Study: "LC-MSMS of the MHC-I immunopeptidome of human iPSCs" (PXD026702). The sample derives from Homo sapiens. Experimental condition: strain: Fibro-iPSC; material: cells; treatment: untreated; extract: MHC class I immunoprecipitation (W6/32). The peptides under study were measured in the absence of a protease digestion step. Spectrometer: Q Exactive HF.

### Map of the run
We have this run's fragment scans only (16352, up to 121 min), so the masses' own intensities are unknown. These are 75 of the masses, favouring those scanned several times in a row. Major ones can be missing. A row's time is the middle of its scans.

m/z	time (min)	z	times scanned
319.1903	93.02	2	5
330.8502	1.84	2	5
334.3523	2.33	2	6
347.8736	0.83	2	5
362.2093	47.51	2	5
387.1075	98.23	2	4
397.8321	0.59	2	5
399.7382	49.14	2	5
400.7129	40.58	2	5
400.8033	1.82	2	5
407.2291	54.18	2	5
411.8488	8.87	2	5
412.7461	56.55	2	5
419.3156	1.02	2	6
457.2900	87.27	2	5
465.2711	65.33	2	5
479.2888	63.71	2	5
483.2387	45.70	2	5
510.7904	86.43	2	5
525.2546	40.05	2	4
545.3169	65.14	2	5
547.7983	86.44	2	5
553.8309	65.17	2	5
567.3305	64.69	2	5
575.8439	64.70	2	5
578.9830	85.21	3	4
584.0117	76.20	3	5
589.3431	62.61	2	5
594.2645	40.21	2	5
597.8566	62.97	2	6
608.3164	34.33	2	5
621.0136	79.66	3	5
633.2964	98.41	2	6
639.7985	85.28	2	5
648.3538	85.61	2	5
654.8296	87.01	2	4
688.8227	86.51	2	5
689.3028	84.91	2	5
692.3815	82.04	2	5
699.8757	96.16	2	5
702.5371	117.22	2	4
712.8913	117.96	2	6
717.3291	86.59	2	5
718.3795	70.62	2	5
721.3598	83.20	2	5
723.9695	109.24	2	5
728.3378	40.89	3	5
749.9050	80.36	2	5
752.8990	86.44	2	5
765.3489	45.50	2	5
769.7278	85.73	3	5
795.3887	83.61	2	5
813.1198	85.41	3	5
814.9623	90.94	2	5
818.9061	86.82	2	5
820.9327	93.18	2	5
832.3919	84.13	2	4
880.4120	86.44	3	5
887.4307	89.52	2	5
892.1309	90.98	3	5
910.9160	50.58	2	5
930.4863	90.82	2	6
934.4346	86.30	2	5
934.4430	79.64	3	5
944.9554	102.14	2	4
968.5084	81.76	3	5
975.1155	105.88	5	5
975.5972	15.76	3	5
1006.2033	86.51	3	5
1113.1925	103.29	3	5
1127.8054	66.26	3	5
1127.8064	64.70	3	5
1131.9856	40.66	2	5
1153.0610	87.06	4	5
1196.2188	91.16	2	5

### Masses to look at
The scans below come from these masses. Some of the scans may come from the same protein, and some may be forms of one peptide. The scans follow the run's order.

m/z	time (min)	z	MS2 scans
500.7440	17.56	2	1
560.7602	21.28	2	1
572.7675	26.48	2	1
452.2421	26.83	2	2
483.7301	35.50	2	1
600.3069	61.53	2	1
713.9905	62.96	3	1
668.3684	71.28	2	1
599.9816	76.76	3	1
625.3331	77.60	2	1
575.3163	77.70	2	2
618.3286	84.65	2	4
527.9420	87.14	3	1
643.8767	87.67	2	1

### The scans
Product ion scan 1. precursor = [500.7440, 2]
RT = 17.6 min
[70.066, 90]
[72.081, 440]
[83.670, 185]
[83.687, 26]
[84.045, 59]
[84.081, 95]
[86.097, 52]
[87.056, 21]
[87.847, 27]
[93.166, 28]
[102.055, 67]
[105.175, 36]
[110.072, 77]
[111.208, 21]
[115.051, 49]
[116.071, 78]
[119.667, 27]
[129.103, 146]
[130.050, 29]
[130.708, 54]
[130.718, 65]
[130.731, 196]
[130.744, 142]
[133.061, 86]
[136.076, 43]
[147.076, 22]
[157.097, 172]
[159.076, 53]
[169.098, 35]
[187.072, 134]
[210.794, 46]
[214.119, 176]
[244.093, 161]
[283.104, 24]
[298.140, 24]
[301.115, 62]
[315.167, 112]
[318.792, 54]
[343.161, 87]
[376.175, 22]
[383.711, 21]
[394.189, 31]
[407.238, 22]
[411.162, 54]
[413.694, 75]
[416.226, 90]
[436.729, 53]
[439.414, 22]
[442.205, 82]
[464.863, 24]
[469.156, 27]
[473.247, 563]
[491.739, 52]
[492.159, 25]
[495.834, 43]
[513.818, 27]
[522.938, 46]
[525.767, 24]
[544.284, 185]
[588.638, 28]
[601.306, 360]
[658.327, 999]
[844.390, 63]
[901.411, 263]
Likeliest peptide: VGGEGGAGGRSP
Confidence: 99%
Close rivals: -
From: Ubiquinol-cytochrome-c reductase complex assembly factor 3 (UQCC3, Q6UW78)
Marked peaks:
116.07 → y1+
416.23 → y4+
473.25 → y5+
544.28 → y6+
601.31 → y7+
658.33 → y8+
394.19 → y9++
844.39 → y10+
901.41 → y11+
157.10 → b2+
214.12 → b3+
343.16 → b4+
413.69 → y10-H2O++
442.21 → y11-H2O++
129.10 → a2+
315.17 → a4+
491.74 → prec-H2O++
87.06 → internal GG-CO
115.05 → internal GG
159.08 → internal GE-CO
187.07 → internal GE
244.09 → internal GGE
301.12 → internal GGEG
70.07 → immonium P
72.08 → immonium V
84.05 → immonium E-H2O
102.06 → immonium E

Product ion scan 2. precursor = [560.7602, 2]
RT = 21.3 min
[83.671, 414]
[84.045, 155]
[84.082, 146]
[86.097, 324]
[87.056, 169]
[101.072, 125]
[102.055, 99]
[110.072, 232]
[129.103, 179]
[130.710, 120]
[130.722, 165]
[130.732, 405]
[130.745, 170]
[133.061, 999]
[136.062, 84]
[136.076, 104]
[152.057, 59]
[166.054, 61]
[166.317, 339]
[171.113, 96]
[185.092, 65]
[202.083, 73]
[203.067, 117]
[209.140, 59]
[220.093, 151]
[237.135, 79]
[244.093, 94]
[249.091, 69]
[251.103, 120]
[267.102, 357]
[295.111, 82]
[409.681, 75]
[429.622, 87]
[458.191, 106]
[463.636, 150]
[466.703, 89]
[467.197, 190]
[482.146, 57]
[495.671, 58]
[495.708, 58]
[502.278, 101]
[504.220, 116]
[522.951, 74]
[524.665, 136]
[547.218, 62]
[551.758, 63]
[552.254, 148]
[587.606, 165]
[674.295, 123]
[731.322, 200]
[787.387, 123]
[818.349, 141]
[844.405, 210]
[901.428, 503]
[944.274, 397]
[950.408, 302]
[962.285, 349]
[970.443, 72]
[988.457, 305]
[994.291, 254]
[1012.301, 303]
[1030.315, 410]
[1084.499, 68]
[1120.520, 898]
Likeliest peptide: LGPPHGGGGGGGSN
Confidence: 99%
Close rivals: -
From: Regulation of nuclear pre-mRNA domain-containing protein 2 (RPRD2, Q5VT52)
Marked peaks:
133.06 → y1+
220.09 → y2+
950.41 → y12+
504.22 → y13++
171.11 → b2+
502.28 → b5+
787.39 → b10+
844.41 → b11+
901.43 → b12+
988.46 → b13+
202.08 → y2-H2O+
203.07 → y2-NH3+
466.70 → y12-H2O++
467.20 → y12-NH3++
495.71 → y13-NH3++
970.44 → b13-H2O+
551.76 → prec-H2O++
1120.52 → prec+
86.10 → immonium L/I
87.06 → immonium N
110.07 → immonium H

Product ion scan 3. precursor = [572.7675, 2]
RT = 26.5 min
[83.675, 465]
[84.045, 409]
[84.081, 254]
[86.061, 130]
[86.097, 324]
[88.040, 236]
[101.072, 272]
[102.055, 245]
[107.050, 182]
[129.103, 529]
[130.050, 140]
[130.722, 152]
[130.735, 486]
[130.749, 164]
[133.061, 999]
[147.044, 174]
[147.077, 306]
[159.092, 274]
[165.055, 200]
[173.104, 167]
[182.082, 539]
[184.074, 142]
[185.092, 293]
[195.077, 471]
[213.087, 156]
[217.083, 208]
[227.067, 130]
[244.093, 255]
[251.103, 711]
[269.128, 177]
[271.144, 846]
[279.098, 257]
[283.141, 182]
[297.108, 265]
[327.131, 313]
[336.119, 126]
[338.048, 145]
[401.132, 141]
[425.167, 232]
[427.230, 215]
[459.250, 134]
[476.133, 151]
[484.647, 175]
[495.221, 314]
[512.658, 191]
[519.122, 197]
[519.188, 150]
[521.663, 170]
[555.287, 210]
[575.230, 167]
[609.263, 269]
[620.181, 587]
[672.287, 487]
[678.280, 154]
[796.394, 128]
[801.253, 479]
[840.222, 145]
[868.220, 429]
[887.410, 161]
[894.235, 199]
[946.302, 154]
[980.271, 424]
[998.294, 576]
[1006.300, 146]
Likeliest peptide: WAKSPPESEN
Confidence: 90%
Close rivals: -
From: Squalene monooxygenase (SQLE, Q14534)
Marked peaks:
133.06 → y1+
575.23 → y5+
672.29 → y6+
887.41 → y8+
796.39 → b7+
244.09 → y2-H2O+
84.05 → immonium E-H2O
84.08 → immonium K-NH3
102.06 → immonium E
159.09 → immonium W

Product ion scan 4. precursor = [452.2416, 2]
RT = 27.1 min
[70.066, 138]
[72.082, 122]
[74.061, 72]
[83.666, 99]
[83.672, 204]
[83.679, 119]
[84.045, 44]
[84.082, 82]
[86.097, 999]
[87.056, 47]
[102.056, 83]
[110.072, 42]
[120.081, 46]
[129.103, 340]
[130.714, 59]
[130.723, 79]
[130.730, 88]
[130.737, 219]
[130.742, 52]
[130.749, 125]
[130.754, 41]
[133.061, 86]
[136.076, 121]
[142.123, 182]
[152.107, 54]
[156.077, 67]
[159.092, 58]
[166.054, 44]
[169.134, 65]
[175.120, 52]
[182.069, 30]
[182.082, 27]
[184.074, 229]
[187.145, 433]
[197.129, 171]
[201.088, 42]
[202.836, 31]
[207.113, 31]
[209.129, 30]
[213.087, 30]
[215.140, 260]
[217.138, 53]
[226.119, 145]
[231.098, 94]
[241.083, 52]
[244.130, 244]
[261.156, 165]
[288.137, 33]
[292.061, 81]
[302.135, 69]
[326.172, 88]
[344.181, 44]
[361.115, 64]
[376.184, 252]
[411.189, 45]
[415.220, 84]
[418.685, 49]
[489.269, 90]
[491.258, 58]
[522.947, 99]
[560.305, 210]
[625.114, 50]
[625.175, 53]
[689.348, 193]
Likeliest peptide: LTEAIDKN
Confidence: 99%
Close rivals: -
From: Serpin H1 (SERPINH1, P50454)
Marked peaks:
133.06 → y1+
261.16 → y2+
376.18 → y3+
489.27 → y4+
560.31 → y5+
689.35 → y6+
215.14 → b2+
344.18 → b3+
415.22 → b4+
244.13 → y2-NH3+
197.13 → b2-H2O+
326.17 → b3-H2O+
187.15 → a2+
201.09 → internal EA
213.09 → internal TE-H2O
231.10 → internal TE
302.14 → internal TEA
74.06 → immonium T
84.05 → immonium E-H2O
84.08 → immonium K-NH3
86.10 → immonium L/I
87.06 → immonium N
102.06 → immonium E

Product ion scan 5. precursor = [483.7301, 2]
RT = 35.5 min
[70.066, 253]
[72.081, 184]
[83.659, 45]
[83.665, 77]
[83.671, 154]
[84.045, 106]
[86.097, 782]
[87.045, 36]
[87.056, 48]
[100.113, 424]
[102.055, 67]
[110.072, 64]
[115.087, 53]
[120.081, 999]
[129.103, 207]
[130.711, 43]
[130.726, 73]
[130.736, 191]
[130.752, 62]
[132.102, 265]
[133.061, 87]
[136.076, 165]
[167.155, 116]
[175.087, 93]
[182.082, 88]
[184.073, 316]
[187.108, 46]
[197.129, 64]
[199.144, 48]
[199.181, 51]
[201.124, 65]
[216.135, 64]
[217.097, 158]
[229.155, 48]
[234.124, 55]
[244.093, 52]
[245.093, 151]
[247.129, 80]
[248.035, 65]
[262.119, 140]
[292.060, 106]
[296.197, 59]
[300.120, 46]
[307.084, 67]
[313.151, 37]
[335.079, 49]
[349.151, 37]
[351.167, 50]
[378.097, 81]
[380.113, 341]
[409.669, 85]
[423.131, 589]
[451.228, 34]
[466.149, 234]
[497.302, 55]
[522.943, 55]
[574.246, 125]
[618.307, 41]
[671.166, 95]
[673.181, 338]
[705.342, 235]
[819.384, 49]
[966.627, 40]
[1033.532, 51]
Likeliest peptide: FNSKNEDL
Confidence: 99%
Close rivals: -
From: Lanosterol 14-alpha demethylase (CYP51A1, Q16850)
Marked peaks:
132.10 → y1+
247.13 → y2+
618.31 → y5+
705.34 → y6+
819.38 → y7+
262.12 → b2+
349.15 → b3+
245.09 → b2-NH3+
409.67 → b7-NH3++
234.12 → a2+
84.05 → immonium E-H2O
86.10 → immonium L/I
87.06 → immonium N
102.06 → immonium E
120.08 → immonium F

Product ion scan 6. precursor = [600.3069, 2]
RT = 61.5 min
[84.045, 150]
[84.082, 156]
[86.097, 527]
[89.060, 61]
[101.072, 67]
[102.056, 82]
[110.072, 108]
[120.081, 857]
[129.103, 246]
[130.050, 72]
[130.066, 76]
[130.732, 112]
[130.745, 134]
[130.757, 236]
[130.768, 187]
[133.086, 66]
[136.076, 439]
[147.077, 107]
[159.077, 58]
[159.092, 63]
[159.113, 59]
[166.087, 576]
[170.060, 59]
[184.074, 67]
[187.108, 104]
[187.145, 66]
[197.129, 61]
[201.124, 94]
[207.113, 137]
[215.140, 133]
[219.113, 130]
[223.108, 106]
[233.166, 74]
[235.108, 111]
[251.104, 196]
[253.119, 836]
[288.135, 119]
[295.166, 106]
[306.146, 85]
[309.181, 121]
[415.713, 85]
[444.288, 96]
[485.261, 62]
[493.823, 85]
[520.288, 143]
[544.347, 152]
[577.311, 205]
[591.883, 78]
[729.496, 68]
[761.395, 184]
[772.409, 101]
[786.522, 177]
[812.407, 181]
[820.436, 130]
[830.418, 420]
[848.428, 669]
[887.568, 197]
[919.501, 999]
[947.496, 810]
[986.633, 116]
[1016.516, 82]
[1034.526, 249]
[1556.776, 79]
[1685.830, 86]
Likeliest peptide: SRLYGPSSVSF
Confidence: 99%
Close rivals: -
From: Serpin H1 (SERPINH1, P50454)
Marked peaks:
166.09 → y1+
253.12 → y2+
520.29 → b4+
577.31 → b5+
761.40 → b7+
848.43 → b8+
947.50 → b9+
1034.53 → b10+
235.11 → y2-H2O+
830.42 → b8-H2O+
415.71 → b8-H2O++
1016.52 → b10-H2O+
820.44 → a8+
919.50 → a9+
159.11 → internal SV-CO
187.11 → internal SV
86.10 → immonium L/I
120.08 → immonium F
136.08 → immonium Y

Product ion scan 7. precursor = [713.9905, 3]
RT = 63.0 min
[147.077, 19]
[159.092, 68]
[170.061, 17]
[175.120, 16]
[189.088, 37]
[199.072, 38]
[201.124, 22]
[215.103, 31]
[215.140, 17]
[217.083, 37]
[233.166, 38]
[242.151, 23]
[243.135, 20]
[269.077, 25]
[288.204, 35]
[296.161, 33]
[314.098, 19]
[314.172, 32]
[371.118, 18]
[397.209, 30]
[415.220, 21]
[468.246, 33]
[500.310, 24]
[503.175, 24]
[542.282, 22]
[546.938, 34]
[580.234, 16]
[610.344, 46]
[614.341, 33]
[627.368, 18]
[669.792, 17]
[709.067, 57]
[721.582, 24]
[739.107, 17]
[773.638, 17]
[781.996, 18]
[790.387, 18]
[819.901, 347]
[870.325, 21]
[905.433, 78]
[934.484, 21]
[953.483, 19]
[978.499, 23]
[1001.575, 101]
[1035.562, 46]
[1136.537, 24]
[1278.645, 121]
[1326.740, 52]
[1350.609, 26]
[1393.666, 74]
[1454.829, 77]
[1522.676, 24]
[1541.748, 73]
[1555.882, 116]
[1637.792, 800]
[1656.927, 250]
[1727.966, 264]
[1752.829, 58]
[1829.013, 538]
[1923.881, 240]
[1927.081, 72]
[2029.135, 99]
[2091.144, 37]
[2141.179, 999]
Likeliest peptide: DTDGNPFDQDIYGREELR
Confidence: 90%
Close rivals: -
From: Serpin H1 (SERPINH1, P50454)
Marked peaks:
175.12 → y1+
288.20 → y2+
1035.56 → y8+
1278.65 → y10+
1393.67 → y11+
1637.79 → y13+
1923.88 → y16+
217.08 → b2+
503.18 → b5+
199.07 → b2-H2O+
314.10 → b3-H2O+
371.12 → b4-H2O+
189.09 → a2+

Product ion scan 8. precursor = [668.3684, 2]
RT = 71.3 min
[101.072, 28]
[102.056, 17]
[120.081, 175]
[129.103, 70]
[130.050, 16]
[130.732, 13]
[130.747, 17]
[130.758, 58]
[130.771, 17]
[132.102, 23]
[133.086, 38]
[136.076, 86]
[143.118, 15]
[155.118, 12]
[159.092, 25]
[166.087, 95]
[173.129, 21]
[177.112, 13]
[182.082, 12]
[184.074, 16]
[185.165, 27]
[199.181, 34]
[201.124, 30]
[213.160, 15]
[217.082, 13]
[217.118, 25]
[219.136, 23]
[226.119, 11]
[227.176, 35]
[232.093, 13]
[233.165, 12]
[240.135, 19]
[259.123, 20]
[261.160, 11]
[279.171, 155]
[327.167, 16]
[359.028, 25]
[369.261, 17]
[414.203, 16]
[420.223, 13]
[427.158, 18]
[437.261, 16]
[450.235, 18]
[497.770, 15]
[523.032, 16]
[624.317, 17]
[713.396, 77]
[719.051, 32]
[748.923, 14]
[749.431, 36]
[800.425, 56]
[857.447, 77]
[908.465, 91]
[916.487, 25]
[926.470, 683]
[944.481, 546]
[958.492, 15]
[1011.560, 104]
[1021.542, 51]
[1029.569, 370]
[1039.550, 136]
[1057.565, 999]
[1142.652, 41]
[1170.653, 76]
Likeliest peptide: LVRDTQSGSLLF
Confidence: 99%
Close rivals: -
From: Serpin H1 (SERPINH1, P50454)
Marked peaks:
166.09 → y1+
279.17 → y2+
213.16 → b2+
369.26 → b3+
713.40 → b6+
800.43 → b7+
857.45 → b8+
944.48 → b9+
1057.57 → b10+
1170.65 → b11+
261.16 → y2-H2O+
420.22 → b8-H2O++
926.47 → b9-H2O+
1039.55 → b10-H2O+
185.17 → a2+
916.49 → a9+
1029.57 → a10+
1142.65 → a11+
173.13 → internal SL-CO
199.18 → internal LL-CO
201.12 → internal SL
217.08 → internal DT
227.18 → internal LL
232.09 → internal SGS
101.07 → immonium Q
120.08 → immonium F

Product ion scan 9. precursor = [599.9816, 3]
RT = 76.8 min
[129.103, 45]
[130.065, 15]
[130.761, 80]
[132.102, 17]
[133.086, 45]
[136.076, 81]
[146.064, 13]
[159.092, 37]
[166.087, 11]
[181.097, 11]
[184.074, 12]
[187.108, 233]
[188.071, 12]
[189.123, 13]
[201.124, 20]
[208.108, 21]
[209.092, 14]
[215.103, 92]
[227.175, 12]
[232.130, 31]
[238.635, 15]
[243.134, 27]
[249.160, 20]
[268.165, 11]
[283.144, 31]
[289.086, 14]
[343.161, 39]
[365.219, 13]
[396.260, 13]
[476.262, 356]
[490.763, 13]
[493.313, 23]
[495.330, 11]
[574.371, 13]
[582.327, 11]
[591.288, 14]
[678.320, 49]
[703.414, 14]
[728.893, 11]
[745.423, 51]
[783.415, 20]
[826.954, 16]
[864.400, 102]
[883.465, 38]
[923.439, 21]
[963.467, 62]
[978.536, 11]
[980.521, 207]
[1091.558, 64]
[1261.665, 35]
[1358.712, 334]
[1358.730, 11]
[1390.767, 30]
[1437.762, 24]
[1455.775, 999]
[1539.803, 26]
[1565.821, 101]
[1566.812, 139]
Likeliest peptide: DVQPPGLKVWSDPFGR
Confidence: 99%
Close rivals: -
From: Small integral membrane protein 20 (SMIM20, Q8N5G0)
Marked peaks:
476.26 → y4+
238.64 → y4++
591.29 → y5+
678.32 → y6+
864.40 → y7+
963.47 → y8+
1091.56 → y9+
1261.67 → y11+
1358.73 → y12+
1455.78 → y13+
215.10 → b2+
343.16 → b3+
1437.76 → y13-H2O+
1565.82 → y14-H2O+
783.42 → y14-H2O++
187.11 → a2+
268.17 → internal PGL
365.22 → internal PPGL
396.26 → internal PGLK
493.31 → internal PPGLK
495.33 → internal PGLKV
159.09 → immonium W
1566.81 → y14-H2O+ isotope

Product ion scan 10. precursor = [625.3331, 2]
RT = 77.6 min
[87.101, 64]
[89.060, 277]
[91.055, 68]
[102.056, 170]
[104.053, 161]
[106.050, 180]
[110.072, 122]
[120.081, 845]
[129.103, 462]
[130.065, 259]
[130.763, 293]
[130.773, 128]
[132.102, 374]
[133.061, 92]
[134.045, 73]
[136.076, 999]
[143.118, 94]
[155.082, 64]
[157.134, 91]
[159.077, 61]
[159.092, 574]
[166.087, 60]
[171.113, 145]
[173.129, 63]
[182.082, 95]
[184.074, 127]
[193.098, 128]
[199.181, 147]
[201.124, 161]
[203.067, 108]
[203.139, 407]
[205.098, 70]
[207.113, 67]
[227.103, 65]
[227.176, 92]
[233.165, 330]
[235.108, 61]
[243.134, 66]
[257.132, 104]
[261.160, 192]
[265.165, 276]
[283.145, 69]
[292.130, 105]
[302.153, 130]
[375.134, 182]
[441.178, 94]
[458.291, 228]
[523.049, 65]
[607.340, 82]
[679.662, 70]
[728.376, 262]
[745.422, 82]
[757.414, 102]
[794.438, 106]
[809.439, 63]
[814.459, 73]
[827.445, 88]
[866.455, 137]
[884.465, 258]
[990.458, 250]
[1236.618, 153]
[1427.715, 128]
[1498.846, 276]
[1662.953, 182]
Likeliest peptide: VAMLGAGAGVGYAL
Confidence: 99%
Close rivals: -
From: Ubiquinol-cytochrome-c reductase complex assembly factor 3 (UQCC3, Q6UW78)
Marked peaks:
132.10 → y1+
203.14 → y2+
171.11 → b2+
302.15 → b3+
728.38 → b9+
827.45 → b10+
884.47 → b11+
809.44 → b10-H2O+
866.46 → b11-H2O+
143.12 → a2+
292.13 → internal GYA
104.05 → immonium M
136.08 → immonium Y

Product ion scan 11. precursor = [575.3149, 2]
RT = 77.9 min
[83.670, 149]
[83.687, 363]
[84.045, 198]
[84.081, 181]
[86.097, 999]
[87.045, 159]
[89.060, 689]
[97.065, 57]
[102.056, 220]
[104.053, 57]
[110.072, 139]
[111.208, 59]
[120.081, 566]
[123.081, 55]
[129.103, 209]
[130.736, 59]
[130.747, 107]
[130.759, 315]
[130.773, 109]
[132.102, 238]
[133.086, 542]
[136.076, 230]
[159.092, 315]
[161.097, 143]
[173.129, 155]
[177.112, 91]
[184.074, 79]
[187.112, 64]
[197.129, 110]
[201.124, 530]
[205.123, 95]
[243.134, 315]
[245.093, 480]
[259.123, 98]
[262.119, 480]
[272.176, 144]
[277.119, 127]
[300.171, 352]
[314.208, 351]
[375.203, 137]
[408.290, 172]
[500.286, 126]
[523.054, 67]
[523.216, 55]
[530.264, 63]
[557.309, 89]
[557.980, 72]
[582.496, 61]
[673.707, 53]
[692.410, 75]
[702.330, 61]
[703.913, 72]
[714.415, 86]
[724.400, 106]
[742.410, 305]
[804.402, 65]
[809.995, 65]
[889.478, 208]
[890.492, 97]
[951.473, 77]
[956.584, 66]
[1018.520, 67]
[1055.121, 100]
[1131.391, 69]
Likeliest peptide: VTIWELFEL
Confidence: 98%
Close rivals: -
From: Serine/threonine-protein kinase LMTK1 (AATK, Q6ZMQ8)
Marked peaks:
132.10 → y1+
201.12 → b2+
314.21 → b3+
500.29 → b4+
742.41 → b6+
889.48 → b7+
1018.52 → b8+
243.13 → y2-H2O+
724.40 → b6-H2O+
173.13 → a2+
714.42 → a6+
530.26 → internal TIWE
84.05 → immonium E-H2O
86.10 → immonium L/I
102.06 → immonium E
120.08 → immonium F
159.09 → immonium W

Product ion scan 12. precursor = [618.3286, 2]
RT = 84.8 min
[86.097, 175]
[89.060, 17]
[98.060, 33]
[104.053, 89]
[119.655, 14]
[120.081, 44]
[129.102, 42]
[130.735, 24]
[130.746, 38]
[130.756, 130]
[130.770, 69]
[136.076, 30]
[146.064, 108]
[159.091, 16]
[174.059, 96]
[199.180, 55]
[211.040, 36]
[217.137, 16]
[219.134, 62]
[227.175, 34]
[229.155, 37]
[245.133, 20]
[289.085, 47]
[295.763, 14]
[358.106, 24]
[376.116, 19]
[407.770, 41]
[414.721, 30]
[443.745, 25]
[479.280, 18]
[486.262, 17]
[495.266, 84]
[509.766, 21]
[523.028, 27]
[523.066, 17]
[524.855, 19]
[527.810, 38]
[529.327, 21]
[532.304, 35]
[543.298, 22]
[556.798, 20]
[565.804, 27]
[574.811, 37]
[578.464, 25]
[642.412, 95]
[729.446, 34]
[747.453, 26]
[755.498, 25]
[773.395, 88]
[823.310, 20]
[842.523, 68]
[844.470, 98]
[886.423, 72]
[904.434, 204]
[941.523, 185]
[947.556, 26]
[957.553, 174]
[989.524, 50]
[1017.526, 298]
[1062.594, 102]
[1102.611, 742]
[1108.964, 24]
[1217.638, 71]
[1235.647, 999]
Likeliest peptide: (ac)-MDSLRKMLIS
Confidence: 99%
Close rivals: -
From: Ubiquinol-cytochrome-c reductase complex assembly factor 3 (UQCC3, Q6UW78)
Marked peaks:
219.13 → y2+
747.45 → y6+
947.56 → y8+
1062.59 → y9+
174.06 → b1+
289.09 → b2+
376.12 → b3+
773.40 → b6+
904.43 → b7+
1017.53 → b8+
565.80 → b9++
729.45 → y6-H2O+
842.52 → y7-H2O+
358.11 → b3-H2O+
886.42 → b7-H2O+
556.80 → b9-H2O++
146.06 → a1+
989.52 → a8+
1235.65 → prec+
529.33 → internal LRKM
86.10 → immonium L/I
104.05 → immonium M

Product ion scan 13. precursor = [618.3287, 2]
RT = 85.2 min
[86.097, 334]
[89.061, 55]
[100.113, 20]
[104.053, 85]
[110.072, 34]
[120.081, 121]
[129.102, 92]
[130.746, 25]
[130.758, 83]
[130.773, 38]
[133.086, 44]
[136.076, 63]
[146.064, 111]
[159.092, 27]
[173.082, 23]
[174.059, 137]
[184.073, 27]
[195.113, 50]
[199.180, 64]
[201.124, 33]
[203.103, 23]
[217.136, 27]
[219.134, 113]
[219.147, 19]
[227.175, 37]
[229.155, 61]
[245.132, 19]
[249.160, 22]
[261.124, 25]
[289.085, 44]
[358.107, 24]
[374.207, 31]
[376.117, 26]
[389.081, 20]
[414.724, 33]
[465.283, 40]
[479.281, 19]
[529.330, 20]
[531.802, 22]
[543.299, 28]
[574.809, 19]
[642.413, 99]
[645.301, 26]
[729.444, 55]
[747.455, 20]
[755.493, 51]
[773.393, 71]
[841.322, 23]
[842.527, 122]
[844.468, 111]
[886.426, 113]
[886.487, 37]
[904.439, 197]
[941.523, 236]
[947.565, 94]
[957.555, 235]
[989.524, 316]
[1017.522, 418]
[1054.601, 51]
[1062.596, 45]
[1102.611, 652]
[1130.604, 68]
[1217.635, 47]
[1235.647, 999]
The same precursor as scan 12 and at about the same time. The peaks in common include scan 12's b3+, b6+, b7+, b8+, y2+, y6+, y8+ and y9+.
Likeliest peptide: (ac)-MDSLRKMLIS
Confidence: 99%
Close rivals: -
From: Ubiquinol-cytochrome-c reductase complex assembly factor 3 (UQCC3, Q6UW78)
Marked peaks:
219.13 → y2+
747.46 → y6+
947.57 → y8+
1062.60 → y9+
531.80 → y9++
174.06 → b1+
289.09 → b2+
376.12 → b3+
645.30 → b5+
773.39 → b6+
904.44 → b7+
1017.52 → b8+
1130.60 → b9+
201.12 → y2-H2O+
729.44 → y6-H2O+
842.53 → y7-H2O+
465.28 → y8-H2O++
358.11 → b3-H2O+
886.43 → b7-H2O+
146.06 → a1+
989.52 → a8+
1102.61 → a9+
1235.65 → prec+
529.33 → internal LRKM
86.10 → immonium L/I
104.05 → immonium M

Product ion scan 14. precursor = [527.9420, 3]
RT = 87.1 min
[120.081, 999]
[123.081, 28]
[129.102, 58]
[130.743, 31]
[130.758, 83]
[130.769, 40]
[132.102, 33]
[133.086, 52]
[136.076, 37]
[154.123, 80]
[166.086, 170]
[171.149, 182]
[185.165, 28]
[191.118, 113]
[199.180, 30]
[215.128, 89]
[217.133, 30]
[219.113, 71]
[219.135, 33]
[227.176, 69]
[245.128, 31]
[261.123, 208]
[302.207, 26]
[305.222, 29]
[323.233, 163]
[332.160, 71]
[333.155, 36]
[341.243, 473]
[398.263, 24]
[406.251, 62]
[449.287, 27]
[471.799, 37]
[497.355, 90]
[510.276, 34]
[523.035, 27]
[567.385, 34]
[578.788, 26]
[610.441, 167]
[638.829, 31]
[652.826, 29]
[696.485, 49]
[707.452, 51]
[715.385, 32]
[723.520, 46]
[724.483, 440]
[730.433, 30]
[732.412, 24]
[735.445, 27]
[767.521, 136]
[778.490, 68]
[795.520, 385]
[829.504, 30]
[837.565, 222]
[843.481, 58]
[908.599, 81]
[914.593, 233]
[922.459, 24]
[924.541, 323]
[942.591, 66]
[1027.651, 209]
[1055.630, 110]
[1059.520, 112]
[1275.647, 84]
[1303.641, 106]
Likeliest peptide: SPKLFYADHPFIF
Confidence: 90%
Close rivals: -
From: Serpin H1 (SERPINH1, P50454)
Marked peaks:
166.09 → y1+
922.46 → b8+
1059.52 → b9+
578.79 → b10++
1303.64 → b11+
1275.65 → a11+
120.08 → immonium F
136.08 → immonium Y

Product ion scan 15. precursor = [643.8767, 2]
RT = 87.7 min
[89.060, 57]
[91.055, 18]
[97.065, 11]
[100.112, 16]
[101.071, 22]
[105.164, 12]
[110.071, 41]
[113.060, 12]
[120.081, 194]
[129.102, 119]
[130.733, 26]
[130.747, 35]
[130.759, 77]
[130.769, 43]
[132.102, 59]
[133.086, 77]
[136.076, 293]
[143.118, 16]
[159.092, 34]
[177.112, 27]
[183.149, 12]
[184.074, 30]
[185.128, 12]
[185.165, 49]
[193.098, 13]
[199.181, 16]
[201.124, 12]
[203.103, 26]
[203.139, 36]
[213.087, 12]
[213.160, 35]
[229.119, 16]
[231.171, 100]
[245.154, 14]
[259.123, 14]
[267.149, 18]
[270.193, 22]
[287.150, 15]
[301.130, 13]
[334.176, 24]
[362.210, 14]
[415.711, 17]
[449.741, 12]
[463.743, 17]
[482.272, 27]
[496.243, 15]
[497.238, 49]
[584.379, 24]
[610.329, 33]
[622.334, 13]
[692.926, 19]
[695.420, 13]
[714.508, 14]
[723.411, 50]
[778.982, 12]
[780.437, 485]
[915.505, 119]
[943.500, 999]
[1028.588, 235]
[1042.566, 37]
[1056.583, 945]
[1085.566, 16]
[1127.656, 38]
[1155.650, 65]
Likeliest peptide: RIPDQLGYLVL
Confidence: 99%
Close rivals: -
From: Ragulator complex protein LAMTOR4 (LAMTOR4, Q0VGL1)
Marked peaks:
132.10 → y1+
231.17 → y2+
270.19 → b2+
482.27 → b4+
610.33 → b5+
723.41 → b6+
362.21 → b6++
780.44 → b7+
943.50 → b8+
1056.58 → b9+
1155.65 → b10+
213.16 → y2-H2O+
463.74 → b8-NH3++
695.42 → a6+
915.51 → a8+
1028.59 → a9+
1127.66 → a10+
213.09 → internal PD
334.18 → internal LGY
101.07 → immonium Q
136.08 → immonium Y

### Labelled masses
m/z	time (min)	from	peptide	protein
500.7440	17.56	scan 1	VGGEGGAGGRSP	UQCC3
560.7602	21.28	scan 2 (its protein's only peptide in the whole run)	LGPPHGGGGGGGSN	RPRD2 (rests on one peptide)
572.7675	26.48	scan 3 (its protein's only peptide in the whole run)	WAKSPPESEN	SQLE (rests on one peptide)
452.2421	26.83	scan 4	LTEAIDKN	SERPINH1
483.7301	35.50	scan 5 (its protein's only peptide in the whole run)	FNSKNEDL	CYP51A1 (rests on one peptide)
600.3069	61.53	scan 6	SRLYGPSSVSF	SERPINH1
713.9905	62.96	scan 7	DTDGNPFDQDIYGREELR	SERPINH1
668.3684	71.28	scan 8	LVRDTQSGSLLF	SERPINH1
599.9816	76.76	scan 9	DVQPPGLKVWSDPFGR	SMIM20
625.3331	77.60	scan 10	VAMLGAGAGVGYAL	UQCC3
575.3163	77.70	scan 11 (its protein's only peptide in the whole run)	VTIWELFEL	AATK (rests on one peptide)
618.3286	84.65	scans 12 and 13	(ac)-MDSLRKMLIS	UQCC3
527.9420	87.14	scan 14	SPKLFYADHPFIF	SERPINH1
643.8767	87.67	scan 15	RIPDQLGYLVL	LAMTOR4

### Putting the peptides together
- Scans 1, 10, 12 and 13: 3 peptides of Ubiquinol-cytochrome-c reductase complex assembly factor 3 (UQCC3, Q6UW78). These scans cover residues 1-24 and 82-93 of its 93 residues.
- Scans 4, 6, 7, 8 and 14: 5 peptides of Serpin H1 (SERPINH1, P50454). These scans cover residues 132-142, 326-333 and 360-402 of its 418 residues.